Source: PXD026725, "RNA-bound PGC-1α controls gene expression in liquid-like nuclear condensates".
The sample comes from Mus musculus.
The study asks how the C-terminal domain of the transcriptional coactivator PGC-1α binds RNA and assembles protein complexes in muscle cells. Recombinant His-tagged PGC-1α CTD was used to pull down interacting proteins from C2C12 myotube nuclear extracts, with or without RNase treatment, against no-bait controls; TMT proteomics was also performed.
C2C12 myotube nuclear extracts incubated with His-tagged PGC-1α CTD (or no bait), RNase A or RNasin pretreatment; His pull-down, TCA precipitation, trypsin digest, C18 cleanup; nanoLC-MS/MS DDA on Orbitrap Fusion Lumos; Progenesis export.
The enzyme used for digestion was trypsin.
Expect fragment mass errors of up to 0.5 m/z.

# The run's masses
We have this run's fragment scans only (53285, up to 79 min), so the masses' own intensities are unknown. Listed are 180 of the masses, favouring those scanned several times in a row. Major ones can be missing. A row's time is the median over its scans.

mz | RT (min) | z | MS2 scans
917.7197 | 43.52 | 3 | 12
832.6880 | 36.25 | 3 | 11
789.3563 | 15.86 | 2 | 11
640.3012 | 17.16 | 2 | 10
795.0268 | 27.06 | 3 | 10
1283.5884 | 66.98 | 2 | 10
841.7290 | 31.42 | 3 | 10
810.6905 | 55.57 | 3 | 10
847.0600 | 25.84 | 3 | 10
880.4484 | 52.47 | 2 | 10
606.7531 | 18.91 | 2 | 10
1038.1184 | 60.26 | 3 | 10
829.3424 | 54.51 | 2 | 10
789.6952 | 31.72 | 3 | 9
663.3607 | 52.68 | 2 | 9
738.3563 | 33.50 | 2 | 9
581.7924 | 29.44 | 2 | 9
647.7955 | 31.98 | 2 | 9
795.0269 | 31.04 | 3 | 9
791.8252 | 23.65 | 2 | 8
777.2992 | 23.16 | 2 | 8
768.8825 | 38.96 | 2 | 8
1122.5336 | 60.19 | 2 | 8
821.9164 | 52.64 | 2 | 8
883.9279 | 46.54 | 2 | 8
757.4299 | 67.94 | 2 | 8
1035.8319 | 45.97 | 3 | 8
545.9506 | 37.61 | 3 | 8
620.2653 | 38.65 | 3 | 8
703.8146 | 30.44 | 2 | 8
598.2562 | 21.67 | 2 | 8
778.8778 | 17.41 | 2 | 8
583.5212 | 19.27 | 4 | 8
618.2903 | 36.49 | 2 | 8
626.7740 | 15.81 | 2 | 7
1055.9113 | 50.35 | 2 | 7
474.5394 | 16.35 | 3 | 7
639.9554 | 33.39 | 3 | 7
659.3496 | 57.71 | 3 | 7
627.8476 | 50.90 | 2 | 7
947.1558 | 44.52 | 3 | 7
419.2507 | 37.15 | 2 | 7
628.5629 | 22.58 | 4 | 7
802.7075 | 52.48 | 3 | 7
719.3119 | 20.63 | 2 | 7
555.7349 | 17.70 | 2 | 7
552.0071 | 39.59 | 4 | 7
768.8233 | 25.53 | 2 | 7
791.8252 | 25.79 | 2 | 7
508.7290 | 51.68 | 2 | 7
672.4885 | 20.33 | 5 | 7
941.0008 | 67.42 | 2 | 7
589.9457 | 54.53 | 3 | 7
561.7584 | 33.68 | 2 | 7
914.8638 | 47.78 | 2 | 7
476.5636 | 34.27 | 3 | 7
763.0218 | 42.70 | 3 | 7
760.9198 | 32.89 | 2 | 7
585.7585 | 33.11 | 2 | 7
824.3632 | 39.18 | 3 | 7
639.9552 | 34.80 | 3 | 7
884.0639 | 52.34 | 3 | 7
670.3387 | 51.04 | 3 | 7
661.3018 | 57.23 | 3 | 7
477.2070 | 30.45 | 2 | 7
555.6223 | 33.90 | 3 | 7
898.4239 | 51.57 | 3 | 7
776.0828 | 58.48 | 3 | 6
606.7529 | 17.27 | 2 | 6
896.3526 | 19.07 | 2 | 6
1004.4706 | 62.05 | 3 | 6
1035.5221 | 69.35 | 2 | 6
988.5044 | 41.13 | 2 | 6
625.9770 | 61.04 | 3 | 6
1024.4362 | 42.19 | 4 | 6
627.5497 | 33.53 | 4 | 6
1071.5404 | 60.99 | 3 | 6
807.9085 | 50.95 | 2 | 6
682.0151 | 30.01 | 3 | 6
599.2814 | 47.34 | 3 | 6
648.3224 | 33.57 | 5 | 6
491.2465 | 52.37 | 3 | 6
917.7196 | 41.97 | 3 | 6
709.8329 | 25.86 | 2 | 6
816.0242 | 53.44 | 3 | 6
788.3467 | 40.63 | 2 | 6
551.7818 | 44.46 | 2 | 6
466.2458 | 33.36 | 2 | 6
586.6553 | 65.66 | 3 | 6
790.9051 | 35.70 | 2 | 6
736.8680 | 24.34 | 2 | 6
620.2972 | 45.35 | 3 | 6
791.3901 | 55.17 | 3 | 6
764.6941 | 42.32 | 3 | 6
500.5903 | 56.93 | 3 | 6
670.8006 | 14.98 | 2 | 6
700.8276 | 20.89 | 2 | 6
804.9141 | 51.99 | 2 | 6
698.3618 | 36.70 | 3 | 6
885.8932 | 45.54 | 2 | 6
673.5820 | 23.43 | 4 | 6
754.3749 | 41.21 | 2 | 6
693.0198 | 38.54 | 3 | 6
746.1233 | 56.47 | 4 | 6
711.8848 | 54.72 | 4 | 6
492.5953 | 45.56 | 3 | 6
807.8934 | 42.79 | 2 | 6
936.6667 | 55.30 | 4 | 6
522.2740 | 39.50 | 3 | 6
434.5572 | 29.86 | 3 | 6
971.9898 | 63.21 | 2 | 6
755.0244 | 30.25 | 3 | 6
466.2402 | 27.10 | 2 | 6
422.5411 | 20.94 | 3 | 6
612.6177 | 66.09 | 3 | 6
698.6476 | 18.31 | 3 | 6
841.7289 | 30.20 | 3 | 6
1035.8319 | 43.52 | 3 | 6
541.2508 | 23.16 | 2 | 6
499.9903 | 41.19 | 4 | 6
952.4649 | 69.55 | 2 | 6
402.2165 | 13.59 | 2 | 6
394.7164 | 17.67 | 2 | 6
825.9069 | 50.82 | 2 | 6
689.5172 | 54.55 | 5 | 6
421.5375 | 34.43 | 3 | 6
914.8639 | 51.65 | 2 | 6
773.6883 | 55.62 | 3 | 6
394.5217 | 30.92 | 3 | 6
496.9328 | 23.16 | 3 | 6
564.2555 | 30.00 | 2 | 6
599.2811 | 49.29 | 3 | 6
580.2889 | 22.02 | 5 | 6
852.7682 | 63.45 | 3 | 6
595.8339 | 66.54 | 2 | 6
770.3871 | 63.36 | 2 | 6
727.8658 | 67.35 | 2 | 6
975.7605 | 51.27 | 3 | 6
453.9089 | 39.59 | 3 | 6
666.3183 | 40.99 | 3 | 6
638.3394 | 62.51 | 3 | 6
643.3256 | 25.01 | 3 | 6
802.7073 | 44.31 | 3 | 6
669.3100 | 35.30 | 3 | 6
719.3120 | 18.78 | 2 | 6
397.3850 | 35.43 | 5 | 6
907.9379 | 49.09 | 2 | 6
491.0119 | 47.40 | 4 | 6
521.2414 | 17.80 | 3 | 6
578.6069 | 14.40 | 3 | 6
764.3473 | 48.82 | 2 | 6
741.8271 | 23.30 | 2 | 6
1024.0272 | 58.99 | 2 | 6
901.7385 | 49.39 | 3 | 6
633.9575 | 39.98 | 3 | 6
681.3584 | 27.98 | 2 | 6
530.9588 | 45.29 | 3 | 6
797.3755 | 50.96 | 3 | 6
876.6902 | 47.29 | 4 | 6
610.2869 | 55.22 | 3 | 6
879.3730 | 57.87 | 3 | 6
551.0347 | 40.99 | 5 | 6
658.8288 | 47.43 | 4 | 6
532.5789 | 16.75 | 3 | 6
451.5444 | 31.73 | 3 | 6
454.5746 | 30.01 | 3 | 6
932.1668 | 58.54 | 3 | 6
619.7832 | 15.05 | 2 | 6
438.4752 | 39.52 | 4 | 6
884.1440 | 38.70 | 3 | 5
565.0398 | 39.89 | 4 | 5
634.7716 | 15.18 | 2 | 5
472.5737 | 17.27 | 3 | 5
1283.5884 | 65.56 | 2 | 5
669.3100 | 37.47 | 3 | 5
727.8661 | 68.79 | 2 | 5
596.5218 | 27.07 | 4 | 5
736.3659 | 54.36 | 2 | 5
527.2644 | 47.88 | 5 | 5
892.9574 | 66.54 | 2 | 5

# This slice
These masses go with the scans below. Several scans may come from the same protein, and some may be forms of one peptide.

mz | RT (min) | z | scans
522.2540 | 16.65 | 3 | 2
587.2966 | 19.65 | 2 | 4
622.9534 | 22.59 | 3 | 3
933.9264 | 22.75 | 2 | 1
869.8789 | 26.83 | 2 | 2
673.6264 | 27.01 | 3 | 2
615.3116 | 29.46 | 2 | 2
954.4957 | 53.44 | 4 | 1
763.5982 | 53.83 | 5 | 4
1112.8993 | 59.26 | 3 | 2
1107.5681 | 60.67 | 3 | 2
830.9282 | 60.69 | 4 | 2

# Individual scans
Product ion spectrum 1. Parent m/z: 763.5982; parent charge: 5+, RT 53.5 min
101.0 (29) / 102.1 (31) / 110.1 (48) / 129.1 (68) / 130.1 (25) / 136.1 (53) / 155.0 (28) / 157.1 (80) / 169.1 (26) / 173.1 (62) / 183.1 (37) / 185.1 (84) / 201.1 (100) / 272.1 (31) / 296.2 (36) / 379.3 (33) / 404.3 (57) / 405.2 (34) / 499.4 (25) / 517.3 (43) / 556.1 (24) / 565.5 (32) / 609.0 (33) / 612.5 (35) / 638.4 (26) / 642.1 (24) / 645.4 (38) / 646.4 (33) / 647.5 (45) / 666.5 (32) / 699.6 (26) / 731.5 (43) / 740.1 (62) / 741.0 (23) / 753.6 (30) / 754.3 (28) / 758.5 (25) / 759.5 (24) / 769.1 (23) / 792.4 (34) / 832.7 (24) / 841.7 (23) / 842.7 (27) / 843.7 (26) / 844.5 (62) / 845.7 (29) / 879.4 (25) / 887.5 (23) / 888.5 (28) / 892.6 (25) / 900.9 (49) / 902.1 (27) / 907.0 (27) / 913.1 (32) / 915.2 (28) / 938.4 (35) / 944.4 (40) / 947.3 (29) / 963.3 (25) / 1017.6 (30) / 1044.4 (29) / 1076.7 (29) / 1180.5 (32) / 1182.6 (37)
Potential peptides:
1. LALEQQQWLHAHHPLHSVPLPAQEDYYSHLKK, probability 90%
Source protein: Atrophin-1 (Atn1, O35126)
Fragment matches: 185.1 is b2 | 157.1 is a2 | 129.1 is y1-H2O | 740.1 is y12(2+) | 136.1 is immonium Y | 110.1 is immonium H | 647.5 is b16(3+) | 1182.6 is y9 | 938.4 is y7 or y16(2+) | 612.5 is y5 | 1180.5 is y20(2+) | 499.4 is b8(2+) | 758.5 is y6-NH3

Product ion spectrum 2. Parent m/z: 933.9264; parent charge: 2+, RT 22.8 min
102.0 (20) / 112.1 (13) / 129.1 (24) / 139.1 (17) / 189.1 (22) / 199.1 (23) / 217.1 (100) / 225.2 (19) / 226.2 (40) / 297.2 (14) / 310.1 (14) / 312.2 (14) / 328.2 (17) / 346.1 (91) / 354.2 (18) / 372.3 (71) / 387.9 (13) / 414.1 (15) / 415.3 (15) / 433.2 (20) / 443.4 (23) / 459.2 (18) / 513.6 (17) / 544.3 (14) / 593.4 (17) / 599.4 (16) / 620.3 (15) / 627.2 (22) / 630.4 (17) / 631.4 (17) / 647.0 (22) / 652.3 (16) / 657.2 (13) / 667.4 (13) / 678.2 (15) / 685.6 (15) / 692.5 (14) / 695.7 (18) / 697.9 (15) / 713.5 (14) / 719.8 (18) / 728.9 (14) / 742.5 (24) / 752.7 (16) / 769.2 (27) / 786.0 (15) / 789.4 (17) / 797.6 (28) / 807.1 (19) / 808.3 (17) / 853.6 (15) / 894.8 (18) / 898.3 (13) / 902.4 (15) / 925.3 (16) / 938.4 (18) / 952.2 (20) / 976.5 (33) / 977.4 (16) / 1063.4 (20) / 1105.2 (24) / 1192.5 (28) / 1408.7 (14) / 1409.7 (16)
Potential peptides:
1. SEEISESESEETSAPKK, probability 99%
Source protein: Atrophin-1 (Atn1, O35126)
Fragment matches: 217.1 is b2 | 346.1 is b3 | 372.3 is y3 | 976.5 is y9 | 1192.5 is y11 | 742.5 is y7-H2O | 443.4 is y4 | 199.1 is b2-H2O | 189.1 is a2 | 354.2 is y3-H2O | 459.2 is b4 | 328.2 is b3-H2O | 631.4 is y6 | 977.4 is y9+i | 1408.7 is y13 | 657.2 is b6-H2O

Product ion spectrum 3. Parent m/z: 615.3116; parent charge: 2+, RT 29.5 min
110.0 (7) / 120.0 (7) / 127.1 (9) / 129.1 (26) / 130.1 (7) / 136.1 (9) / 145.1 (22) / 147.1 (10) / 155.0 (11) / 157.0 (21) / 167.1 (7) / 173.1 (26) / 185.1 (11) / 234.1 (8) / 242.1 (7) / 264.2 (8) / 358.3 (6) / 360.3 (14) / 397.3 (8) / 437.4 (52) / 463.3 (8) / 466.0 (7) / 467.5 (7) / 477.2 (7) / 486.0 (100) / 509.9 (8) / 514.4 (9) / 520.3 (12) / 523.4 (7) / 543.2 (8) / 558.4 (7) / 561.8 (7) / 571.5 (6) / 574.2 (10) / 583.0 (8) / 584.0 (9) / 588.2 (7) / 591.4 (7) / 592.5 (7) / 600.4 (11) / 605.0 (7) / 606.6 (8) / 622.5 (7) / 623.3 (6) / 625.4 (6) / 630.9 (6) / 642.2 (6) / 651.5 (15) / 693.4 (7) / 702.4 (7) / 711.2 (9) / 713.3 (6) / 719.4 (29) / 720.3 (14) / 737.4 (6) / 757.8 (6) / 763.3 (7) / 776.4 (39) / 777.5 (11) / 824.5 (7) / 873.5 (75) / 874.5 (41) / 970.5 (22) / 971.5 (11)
Potential peptides:
1. TASPPGPPQYSK, probability 99%
Source protein: Atrophin-1 (Atn1, O35126)
Fragment matches: 486.0 is y9(2+) | 873.5 is y8 | 437.4 is y8(2+) | 874.5 is y8+i | 776.4 is y7 | 719.4 is y6 | 129.1 is y1-H2O | 173.1 is b2 | 970.5 is y9 | 145.1 is a2 | 720.3 is y6+i | 360.3 is y6(2+) | 520.3 is y10-H2O(2+) | 971.5 is y9+i | 155.0 is b2-H2O | 777.5 is y7+i | 147.1 is y1 | 136.1 is immonium Y | 234.1 is y2 | 397.3 is y3 | 242.1 is b3-H2O | 702.4 is y6-NH3

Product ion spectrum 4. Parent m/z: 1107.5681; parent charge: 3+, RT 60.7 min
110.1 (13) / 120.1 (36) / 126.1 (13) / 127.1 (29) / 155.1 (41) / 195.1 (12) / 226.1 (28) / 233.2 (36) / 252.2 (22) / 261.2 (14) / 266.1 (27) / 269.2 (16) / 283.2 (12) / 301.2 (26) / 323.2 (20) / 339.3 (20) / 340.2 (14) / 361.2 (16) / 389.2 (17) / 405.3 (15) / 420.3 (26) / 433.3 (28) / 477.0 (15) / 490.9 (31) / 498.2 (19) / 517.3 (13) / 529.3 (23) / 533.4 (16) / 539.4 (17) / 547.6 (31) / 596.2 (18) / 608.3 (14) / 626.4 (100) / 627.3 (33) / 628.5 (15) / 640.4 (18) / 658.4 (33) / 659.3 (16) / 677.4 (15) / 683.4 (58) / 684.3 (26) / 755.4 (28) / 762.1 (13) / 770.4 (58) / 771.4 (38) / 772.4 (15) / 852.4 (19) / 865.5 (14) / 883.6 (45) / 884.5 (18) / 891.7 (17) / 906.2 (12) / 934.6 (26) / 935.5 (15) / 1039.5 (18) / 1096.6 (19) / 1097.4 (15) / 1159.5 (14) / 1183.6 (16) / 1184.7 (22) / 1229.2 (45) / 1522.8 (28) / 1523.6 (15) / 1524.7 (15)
Potential peptides:
1. LFQGPPPGAPPTHPQLYPGNASGGVLSGPPMGPK, probability 90%
Source protein: Atrophin-1 (Atn1, O35126)
Fragment matches: 626.4 is y6 | 770.4 is y8 | 683.4 is y7 | 883.6 is y9 | 120.1 is immonium F | 233.2 is a2 | 627.3 is y6+i | 226.1 is y2-H2O | 1522.8 is y17 or b15 | 934.6 is a10 | 684.3 is y7+i | 301.2 is y3 | 529.3 is y5 | 1096.6 is y12 | 1039.5 is y11 | 884.5 is y9+i | 640.4 is b6 | 389.2 is b3 | 361.2 is a3 | 1183.6 is y13 | 1097.4 is y12+i | 261.2 is b2 | 608.3 is y6-H2O | 865.5 is b9 | 762.1 is y17(2+) or b15(2+) | 110.1 is immonium H | 195.1 is b3(2+) | 283.2 is y3-H2O

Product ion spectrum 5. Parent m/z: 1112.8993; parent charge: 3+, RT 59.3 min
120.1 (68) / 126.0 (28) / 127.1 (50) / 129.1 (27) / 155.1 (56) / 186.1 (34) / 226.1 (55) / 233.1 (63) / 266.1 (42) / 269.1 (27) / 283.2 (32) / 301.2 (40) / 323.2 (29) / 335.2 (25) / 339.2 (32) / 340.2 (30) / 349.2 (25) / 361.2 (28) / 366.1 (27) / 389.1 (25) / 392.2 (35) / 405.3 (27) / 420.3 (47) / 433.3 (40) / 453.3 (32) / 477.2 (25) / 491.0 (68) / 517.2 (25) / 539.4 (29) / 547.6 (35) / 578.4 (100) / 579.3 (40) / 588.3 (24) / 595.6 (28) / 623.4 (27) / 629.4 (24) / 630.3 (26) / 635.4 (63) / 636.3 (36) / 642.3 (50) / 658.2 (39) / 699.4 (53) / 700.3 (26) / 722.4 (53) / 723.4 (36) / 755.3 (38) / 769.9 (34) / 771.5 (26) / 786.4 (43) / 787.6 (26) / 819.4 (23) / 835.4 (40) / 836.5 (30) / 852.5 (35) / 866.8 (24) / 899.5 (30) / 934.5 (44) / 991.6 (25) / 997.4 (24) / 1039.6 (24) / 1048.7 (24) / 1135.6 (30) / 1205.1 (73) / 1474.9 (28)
Against scan 4, this peptide measures about 15.99 Da heavier. Shared peaks include scan 4's b3 and y3. Shifted by that mass: that scan's y6 to 642.3, y7 to 699.4, y8 to 786.4, y9 to 899.5.
Potential peptides:
1. LFQGPPPGAPPTHPQLYPGNASGGVLSGPPM[Oxidation]GPK, probability 60%
Source protein: Atrophin-1 (Atn1, O35126), if the peptide is right
Fragment matches: 120.1 is immonium F | 233.1 is a2 | 226.1 is y2-H2O | 699.4 is y7 | 642.3 is y6 | 786.4 is y8 | 301.2 is y3 | 769.9 is y17(2+) | 283.2 is y3-H2O | 899.5 is y9 | 1474.9 is y31(2+) | 361.2 is a3 | 623.4 is b6-NH3 | 129.1 is y1-H2O | 700.3 is y7+i | 389.1 is b3

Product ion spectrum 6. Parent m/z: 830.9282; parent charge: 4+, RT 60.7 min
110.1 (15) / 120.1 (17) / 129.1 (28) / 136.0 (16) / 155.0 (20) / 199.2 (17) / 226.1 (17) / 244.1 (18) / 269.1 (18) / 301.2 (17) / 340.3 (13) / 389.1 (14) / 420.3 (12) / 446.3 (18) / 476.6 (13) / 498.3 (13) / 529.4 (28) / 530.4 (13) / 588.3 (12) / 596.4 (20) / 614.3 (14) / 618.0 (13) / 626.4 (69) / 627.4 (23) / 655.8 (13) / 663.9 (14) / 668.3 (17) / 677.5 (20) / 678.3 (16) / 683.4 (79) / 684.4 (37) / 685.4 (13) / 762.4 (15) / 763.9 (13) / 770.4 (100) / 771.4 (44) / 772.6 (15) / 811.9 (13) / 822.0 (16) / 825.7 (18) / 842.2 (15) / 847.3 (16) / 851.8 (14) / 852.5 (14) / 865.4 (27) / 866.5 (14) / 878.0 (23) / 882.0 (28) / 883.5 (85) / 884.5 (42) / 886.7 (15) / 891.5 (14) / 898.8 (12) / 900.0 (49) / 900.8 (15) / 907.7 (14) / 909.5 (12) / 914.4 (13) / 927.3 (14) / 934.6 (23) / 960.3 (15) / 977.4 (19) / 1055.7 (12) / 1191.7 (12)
The same neutral mass as scan 4, in a different charge state and at about the same time. Recurring here: that scan's y3, y5, y6, y7, y8 and y9.
Potential peptides:
1. LFQGPPPGAPPTHPQLYPGNASGGVLSGPPMGPK, probability 90%
Source protein: Atrophin-1 (Atn1, O35126)
Fragment matches: 770.4 is y8 | 883.5 is y9 | 683.4 is y7 | 626.4 is y6 | 900.0 is y19(2+) or b17(2+) | 771.4 is y8+i | 884.5 is y9+i | 684.4 is y7+i | 529.4 is y5 | 865.4 is b9 or y9-H2O | 934.6 is a10 | 627.4 is y6+i | 977.4 is b19(2+) | 244.1 is y2 | 446.3 is b4 | 120.1 is immonium F | 301.2 is y3 | 136.0 is immonium Y | 110.1 is immonium H | 530.4 is y5+i

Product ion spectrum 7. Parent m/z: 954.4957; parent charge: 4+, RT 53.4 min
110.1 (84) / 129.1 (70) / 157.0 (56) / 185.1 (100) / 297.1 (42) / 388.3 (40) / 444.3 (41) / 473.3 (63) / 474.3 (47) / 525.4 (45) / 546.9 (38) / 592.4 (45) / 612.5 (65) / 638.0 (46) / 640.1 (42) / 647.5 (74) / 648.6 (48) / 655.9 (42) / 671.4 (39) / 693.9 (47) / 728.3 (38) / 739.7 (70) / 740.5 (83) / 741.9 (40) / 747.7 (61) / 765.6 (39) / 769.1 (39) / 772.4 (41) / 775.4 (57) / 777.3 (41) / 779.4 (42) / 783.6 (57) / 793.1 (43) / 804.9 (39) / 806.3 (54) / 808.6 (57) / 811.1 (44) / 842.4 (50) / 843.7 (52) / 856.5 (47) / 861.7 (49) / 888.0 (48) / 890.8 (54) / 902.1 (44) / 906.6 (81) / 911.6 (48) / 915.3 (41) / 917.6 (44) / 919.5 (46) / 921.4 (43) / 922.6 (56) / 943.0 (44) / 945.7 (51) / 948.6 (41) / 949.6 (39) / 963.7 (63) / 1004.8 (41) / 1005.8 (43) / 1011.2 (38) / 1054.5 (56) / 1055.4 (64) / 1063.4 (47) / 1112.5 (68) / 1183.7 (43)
Potential peptides:
1. LALEQQQWLHAHHPLHSVPLPAQEDYYSHLKK picked at isotope +1, probability 90%
Source protein: Atrophin-1 (Atn1, O35126)
Fragment matches: 185.1 is b2 | 110.1 is immonium H | 129.1 is y1-H2O | 1112.5 is b19(2+) | 612.5 is y5 | 775.4 is y6 | 157.0 is a2 | 1063.4 is y18(2+) or b18(2+) | 525.4 is y4 | 902.1 is b15(2+) or y23(3+) | 388.3 is y3

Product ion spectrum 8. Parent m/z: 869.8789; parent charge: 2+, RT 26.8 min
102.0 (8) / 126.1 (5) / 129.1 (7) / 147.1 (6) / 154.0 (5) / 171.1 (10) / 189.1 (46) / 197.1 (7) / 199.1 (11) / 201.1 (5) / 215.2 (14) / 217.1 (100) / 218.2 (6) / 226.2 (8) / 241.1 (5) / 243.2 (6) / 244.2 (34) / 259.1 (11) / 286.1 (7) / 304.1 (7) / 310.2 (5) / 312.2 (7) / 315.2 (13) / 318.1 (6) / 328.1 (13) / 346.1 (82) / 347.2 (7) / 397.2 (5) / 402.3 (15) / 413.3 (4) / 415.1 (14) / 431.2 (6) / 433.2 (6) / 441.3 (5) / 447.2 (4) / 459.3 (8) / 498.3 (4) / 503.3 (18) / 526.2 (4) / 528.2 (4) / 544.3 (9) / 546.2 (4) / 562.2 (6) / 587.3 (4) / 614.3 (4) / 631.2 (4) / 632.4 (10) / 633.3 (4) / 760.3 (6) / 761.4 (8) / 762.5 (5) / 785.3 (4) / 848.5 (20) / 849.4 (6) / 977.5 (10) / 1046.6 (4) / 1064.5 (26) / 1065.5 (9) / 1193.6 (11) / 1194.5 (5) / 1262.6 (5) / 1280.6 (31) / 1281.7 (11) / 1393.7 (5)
Against scan 2, the neutral mass is about 128.09 Da lighter. Shared peaks include scan 2's b2, b3 and b4. Moved by the same mass: that scan's y3 to 244.2 (y2 here), y4 to 315.2 (y3 here), y6 to 503.3 (y5 here), y9 to 848.5 (y8 here), y11 to 1064.5 (y10 here).
Potential peptides:
1. SEEISESESEETSAPK, probability 99%
Source protein: Atrophin-1 (Atn1, O35126)
Fragment matches: 217.1 is b2 | 346.1 is b3 | 189.1 is a2 | 244.2 is y2 | 1280.6 is y12 | 1064.5 is y10 | 848.5 is y8 | 503.3 is y5 | 402.3 is y4 | 328.1 is b3-H2O | 315.2 is y3 | 1281.7 is y12+i | 199.1 is b2-H2O | 1193.6 is y11 | 977.5 is y9 | 632.4 is y6 | 1065.5 is y10+i | 761.4 is y7 | 459.3 is b4 | 226.2 is y2-H2O | 129.1 is y1-H2O | 431.2 is a4 | 147.1 is y1 | 318.1 is a3 | 849.4 is y8+i | 441.3 is b4-H2O | 1262.6 is y12-H2O | 1194.5 is y11+i | 1393.7 is y13 | 1046.6 is y10-H2O | 546.2 is b5 | 528.2 is b5-H2O | 614.3 is y6-H2O | 633.3 is y6+i

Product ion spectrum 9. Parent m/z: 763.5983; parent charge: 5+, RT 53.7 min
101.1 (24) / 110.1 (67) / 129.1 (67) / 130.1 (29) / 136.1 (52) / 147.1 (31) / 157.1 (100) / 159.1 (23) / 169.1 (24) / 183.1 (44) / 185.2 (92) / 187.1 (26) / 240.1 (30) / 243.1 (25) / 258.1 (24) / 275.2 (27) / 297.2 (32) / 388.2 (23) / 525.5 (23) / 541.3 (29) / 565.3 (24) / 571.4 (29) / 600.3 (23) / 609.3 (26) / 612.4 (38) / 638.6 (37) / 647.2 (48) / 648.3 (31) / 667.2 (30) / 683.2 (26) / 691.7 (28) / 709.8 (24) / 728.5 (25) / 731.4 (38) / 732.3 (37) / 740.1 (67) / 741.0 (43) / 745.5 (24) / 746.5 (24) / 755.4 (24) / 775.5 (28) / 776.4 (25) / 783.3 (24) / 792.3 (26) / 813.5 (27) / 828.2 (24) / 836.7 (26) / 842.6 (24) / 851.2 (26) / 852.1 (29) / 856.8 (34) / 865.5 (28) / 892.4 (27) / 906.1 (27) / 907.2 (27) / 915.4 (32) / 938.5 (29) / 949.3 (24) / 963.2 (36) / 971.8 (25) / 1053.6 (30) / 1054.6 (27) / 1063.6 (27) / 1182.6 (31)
Same precursor as scan 1 and at about the same time. Recurring here: scan 1's b2, y5, y9 and y12(2+).
Potential peptides:
1. LALEQQQWLHAHHPLHSVPLPAQEDYYSHLKK, probability 99%
Source protein: Atrophin-1 (Atn1, O35126)
Fragment matches: 157.1 is a2 | 185.2 is b2 | 110.1 is immonium H | 740.1 is y12(2+) | 129.1 is y1-H2O | 136.1 is immonium Y | 612.4 is y5 | 856.8 is y22(3+) | 1182.6 is y9 | 147.1 is y1 | 1053.6 is y8 | 938.5 is y7 | 691.7 is y11(2+) | 775.5 is y6 | 275.2 is y2 | 728.5 is b12(2+) | 388.2 is y3 or y6(2+) | 525.5 is y4 | 159.1 is immonium W

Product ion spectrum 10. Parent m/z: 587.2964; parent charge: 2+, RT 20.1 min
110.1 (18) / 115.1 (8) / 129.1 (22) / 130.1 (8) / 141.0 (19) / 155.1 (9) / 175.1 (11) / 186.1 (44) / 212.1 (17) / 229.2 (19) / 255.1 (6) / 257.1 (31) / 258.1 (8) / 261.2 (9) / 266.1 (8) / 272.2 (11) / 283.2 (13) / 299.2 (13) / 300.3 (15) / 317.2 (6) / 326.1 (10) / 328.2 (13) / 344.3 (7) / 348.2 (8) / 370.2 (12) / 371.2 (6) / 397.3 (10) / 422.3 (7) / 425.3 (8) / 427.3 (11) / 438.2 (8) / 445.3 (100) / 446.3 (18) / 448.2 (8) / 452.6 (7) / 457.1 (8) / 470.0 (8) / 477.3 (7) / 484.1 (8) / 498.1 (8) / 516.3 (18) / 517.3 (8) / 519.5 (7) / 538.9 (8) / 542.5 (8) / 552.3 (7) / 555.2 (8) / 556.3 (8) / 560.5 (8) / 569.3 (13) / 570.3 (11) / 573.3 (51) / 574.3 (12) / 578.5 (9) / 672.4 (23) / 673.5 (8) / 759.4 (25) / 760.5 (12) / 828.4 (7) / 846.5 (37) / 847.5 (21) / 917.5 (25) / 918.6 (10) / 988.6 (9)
Potential peptides:
1. GGAAASSVGAPSGGK, probability 99%
Source protein: Atrophin-1 (Atn1, O35126)
Fragment matches: 445.3 is y5 | 573.3 is y7 | 186.1 is b3 | 846.5 is y10 | 257.1 is b4 | 759.4 is y9 | 917.5 is y11 | 672.4 is y8 | 129.1 is y1-H2O | 847.5 is y10+i | 229.2 is a4 | 516.3 is y6 | 446.3 is y5+i | 300.3 is a5 | 328.2 is b5 | 760.5 is y9+i | 574.3 is y7+i | 918.6 is y11+i | 578.5 is prec-H2O(2+) | 988.6 is y12 | 261.2 is y3 | 348.2 is y4 | 517.3 is y6+i | 673.5 is y8+i | 115.1 is b2 | 828.4 is y10-H2O

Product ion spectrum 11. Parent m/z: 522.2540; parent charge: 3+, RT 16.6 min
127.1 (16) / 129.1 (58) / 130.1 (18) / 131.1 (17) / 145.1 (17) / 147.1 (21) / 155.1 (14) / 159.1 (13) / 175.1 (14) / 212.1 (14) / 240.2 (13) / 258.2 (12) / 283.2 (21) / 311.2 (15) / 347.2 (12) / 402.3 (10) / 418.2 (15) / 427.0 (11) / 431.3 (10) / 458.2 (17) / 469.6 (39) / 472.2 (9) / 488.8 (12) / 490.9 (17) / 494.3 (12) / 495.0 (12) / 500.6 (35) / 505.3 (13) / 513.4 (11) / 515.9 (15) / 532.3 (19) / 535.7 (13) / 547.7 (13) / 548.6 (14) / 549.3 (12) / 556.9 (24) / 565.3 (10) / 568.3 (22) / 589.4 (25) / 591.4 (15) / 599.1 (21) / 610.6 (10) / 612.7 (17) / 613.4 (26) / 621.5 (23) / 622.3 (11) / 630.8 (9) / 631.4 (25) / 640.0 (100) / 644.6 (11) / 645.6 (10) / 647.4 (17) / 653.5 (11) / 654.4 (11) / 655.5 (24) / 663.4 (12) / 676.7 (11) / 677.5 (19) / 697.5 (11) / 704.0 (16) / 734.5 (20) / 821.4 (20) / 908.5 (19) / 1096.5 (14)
Potential peptides:
1. ASPGGVSTSSSDGKAEK, probability 99%
Source protein: Atrophin-1 (Atn1, O35126)
Fragment matches: 129.1 is y1-H2O | 469.6 is y15(3+) | 655.5 is y14(2+) | 147.1 is y1 | 734.5 is y7 | 821.4 is y8 | 908.5 is y9 | 532.3 is y5 | 647.4 is y6 | 704.0 is y15(2+) | 1096.5 is y11 | 505.3 is y10(2+) | 159.1 is b2 | 347.2 is y3 | 258.2 is y2-H2O

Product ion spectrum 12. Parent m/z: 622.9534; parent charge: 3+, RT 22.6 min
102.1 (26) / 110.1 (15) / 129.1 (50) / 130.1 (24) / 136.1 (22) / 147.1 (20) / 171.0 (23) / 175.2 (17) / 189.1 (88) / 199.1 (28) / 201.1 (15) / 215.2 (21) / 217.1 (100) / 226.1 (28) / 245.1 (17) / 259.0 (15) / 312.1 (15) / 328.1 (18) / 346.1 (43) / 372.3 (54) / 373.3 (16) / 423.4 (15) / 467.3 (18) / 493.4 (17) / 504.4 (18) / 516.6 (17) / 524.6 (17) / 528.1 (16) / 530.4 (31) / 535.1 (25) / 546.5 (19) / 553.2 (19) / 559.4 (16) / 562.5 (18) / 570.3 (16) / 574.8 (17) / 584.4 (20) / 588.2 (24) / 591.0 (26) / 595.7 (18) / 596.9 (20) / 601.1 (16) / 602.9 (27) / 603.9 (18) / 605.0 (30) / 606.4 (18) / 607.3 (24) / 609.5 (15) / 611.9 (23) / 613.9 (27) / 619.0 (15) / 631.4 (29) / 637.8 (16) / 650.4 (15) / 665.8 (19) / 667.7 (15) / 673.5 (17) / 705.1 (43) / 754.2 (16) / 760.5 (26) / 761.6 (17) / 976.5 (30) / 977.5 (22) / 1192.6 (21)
The same neutral mass as scan 2, at another charge and at about the same time. Shared peaks include that scan's b2, b3, y3, y6, y9 and y11.
Potential peptides:
1. SEEISESESEETSAPKK, probability 99%
Source protein: Atrophin-1 (Atn1, O35126)
Fragment matches: 217.1 is b2 | 189.1 is a2 | 372.3 is y3 | 129.1 is y1-H2O | 346.1 is b3 | 705.1 is y13(2+) | 530.4 is y5 | 976.5 is y9 | 631.4 is y6 | 199.1 is b2-H2O | 760.5 is y7 | 977.5 is y9+i | 1192.6 is y11 | 147.1 is y1 | 596.9 is y11(2+) | 553.2 is y10(2+) | 328.1 is b3-H2O | 373.3 is y3+i | 619.0 is b11(2+)

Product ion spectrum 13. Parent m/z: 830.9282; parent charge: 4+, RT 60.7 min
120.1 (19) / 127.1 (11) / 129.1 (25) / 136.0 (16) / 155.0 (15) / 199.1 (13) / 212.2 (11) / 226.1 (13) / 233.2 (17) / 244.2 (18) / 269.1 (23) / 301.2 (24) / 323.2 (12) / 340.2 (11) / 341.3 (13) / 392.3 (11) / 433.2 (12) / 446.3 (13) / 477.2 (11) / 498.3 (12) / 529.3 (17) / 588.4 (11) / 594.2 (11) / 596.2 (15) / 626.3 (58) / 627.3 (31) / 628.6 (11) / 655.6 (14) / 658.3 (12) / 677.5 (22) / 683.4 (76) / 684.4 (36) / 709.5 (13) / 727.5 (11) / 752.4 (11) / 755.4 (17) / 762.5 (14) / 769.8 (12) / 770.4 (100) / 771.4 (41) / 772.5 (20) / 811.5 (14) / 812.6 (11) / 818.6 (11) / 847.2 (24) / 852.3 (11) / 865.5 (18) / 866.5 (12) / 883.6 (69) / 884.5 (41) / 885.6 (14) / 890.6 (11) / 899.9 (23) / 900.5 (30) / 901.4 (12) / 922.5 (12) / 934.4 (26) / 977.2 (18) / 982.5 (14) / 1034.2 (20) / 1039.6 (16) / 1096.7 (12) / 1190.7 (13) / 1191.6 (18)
The same precursor as scan 6 and at about the same time. Recurring here: that scan's b19(2+), y2, y3, y5, y6, y7, y8 and y9.
Potential peptides:
1. LFQGPPPGAPPTHPQLYPGNASGGVLSGPPMGPK, probability 90%
Source protein: Atrophin-1 (Atn1, O35126)
Fragment matches: 770.4 is y8 | 683.4 is y7 | 883.6 is y9 | 626.3 is y6 | 771.4 is y8+i | 884.5 is y9+i | 684.4 is y7+i | 627.3 is y6+i | 301.2 is y3 | 899.9 is y19(2+) or b17(2+) | 1034.2 is b20(2+) | 120.1 is immonium F | 865.5 is b9 or y9-H2O | 244.2 is y2 | 977.2 is b19(2+) | 529.3 is y5 | 233.2 is a2 | 136.0 is immonium Y | 1039.6 is y11 | 982.5 is y10 | 446.3 is b4 | 1096.7 is y12 | 752.4 is y8-H2O | 818.6 is b16(2+)

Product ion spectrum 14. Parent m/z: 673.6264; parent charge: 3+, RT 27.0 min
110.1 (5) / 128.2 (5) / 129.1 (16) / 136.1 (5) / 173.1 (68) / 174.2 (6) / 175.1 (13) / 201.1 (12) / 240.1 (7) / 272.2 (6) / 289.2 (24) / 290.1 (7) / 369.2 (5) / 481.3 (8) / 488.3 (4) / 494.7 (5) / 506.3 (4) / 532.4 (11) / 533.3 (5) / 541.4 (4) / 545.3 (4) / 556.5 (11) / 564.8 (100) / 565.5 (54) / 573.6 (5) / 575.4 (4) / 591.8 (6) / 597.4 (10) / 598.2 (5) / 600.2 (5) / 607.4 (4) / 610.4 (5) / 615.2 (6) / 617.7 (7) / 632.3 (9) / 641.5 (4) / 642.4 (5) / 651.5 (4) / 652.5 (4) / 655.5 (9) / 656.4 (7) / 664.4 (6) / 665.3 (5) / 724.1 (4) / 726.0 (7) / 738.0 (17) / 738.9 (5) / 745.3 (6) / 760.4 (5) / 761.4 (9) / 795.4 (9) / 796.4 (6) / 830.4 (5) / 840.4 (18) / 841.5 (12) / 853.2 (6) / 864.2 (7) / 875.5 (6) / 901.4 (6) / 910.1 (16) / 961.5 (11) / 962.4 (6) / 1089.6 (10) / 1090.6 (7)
Potential peptides:
1. SINDDGSSDPRDIDQDNR, probability 99%
Source protein: Atrophin-1 (Atn1, O35126)
Fragment matches: 564.8 is y9(2+) | 173.1 is a2 | 289.2 is y2 | 738.0 is y13(2+) | 910.1 is y16(2+) | 175.1 is y1 | 201.1 is b2 | 532.4 is y4 | 795.4 is y14(2+) | 853.2 is y15(2+) | 272.2 is y2-NH3 | 875.5 is y7 | 760.4 is y6 | 533.3 is y4+i | 494.7 is b10(2+) | 545.3 is b5

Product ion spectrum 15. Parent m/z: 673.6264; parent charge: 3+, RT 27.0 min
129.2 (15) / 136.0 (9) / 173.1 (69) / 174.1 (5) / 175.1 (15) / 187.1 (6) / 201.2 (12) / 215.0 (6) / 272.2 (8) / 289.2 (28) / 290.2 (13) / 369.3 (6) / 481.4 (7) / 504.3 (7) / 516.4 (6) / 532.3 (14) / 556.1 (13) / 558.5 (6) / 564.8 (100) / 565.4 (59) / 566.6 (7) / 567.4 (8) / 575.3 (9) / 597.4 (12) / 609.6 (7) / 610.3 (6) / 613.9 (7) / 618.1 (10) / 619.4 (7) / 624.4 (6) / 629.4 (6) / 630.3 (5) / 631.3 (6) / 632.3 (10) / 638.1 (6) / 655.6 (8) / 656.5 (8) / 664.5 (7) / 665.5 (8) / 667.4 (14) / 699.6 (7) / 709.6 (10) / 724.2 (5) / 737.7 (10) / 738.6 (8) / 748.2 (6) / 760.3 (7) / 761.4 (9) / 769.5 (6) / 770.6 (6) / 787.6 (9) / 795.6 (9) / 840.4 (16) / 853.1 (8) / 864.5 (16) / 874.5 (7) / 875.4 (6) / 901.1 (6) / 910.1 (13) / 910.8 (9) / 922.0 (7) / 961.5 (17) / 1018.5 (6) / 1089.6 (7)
Same precursor as scan 14 and at about the same time. The peaks in common include scan 14's y2, y4, y6, y9(2+), y13(2+), y14(2+), y15(2+) and y16(2+).
Potential peptides:
1. SINDDGSSDPRDIDQDNR, probability 99%
Source protein: Atrophin-1 (Atn1, O35126)
Fragment matches: 564.8 is y9(2+) | 173.1 is a2 | 289.2 is y2 | 175.1 is y1 | 532.3 is y4 | 910.1 is y16(2+) | 201.2 is b2 | 737.7 is y13(2+) | 709.6 is y12(2+) | 795.6 is y14(2+) | 853.1 is y15(2+) | 272.2 is y2-NH3 | 760.3 is y6 | 516.4 is y8(2+) | 629.4 is y5-H2O

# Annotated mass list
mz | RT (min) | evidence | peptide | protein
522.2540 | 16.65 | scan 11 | ASPGGVSTSSSDGKAEK | Atn1
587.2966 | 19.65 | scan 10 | GGAAASSVGAPSGGK | Atn1
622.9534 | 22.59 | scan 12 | SEEISESESEETSAPKK | Atn1
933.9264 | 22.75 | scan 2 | SEEISESESEETSAPKK | Atn1
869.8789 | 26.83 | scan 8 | SEEISESESEETSAPK | Atn1
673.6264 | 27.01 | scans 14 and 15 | SINDDGSSDPRDIDQDNR | Atn1
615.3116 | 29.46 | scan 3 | TASPPGPPQYSK | Atn1
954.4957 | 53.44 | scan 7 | LALEQQQWLHAHHPLHSVPLPAQEDYYSHLKK picked at isotope +1 | Atn1
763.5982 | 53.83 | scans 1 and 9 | LALEQQQWLHAHHPLHSVPLPAQEDYYSHLKK | Atn1
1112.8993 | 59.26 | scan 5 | LFQGPPPGAPPTHPQLYPGNASGGVLSGPPM[Oxidation]GPK (uncertain) | Atn1, if the peptide is right
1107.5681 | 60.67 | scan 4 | LFQGPPPGAPPTHPQLYPGNASGGVLSGPPMGPK | Atn1
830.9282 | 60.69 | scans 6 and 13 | LFQGPPPGAPPTHPQLYPGNASGGVLSGPPMGPK | Atn1

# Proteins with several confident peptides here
- Scans 1, 2, 3, 4, 6, 7, 8, 9, 10, 11, 12, 13, 14 and 15: 8 peptides of Atrophin-1 (Atn1, O35126). These scans cover residues 33-49, 73-89, 112-129, 205-253, 615-626 and 1138-1169 of its 1175 residues. Scan 5 may belong here too.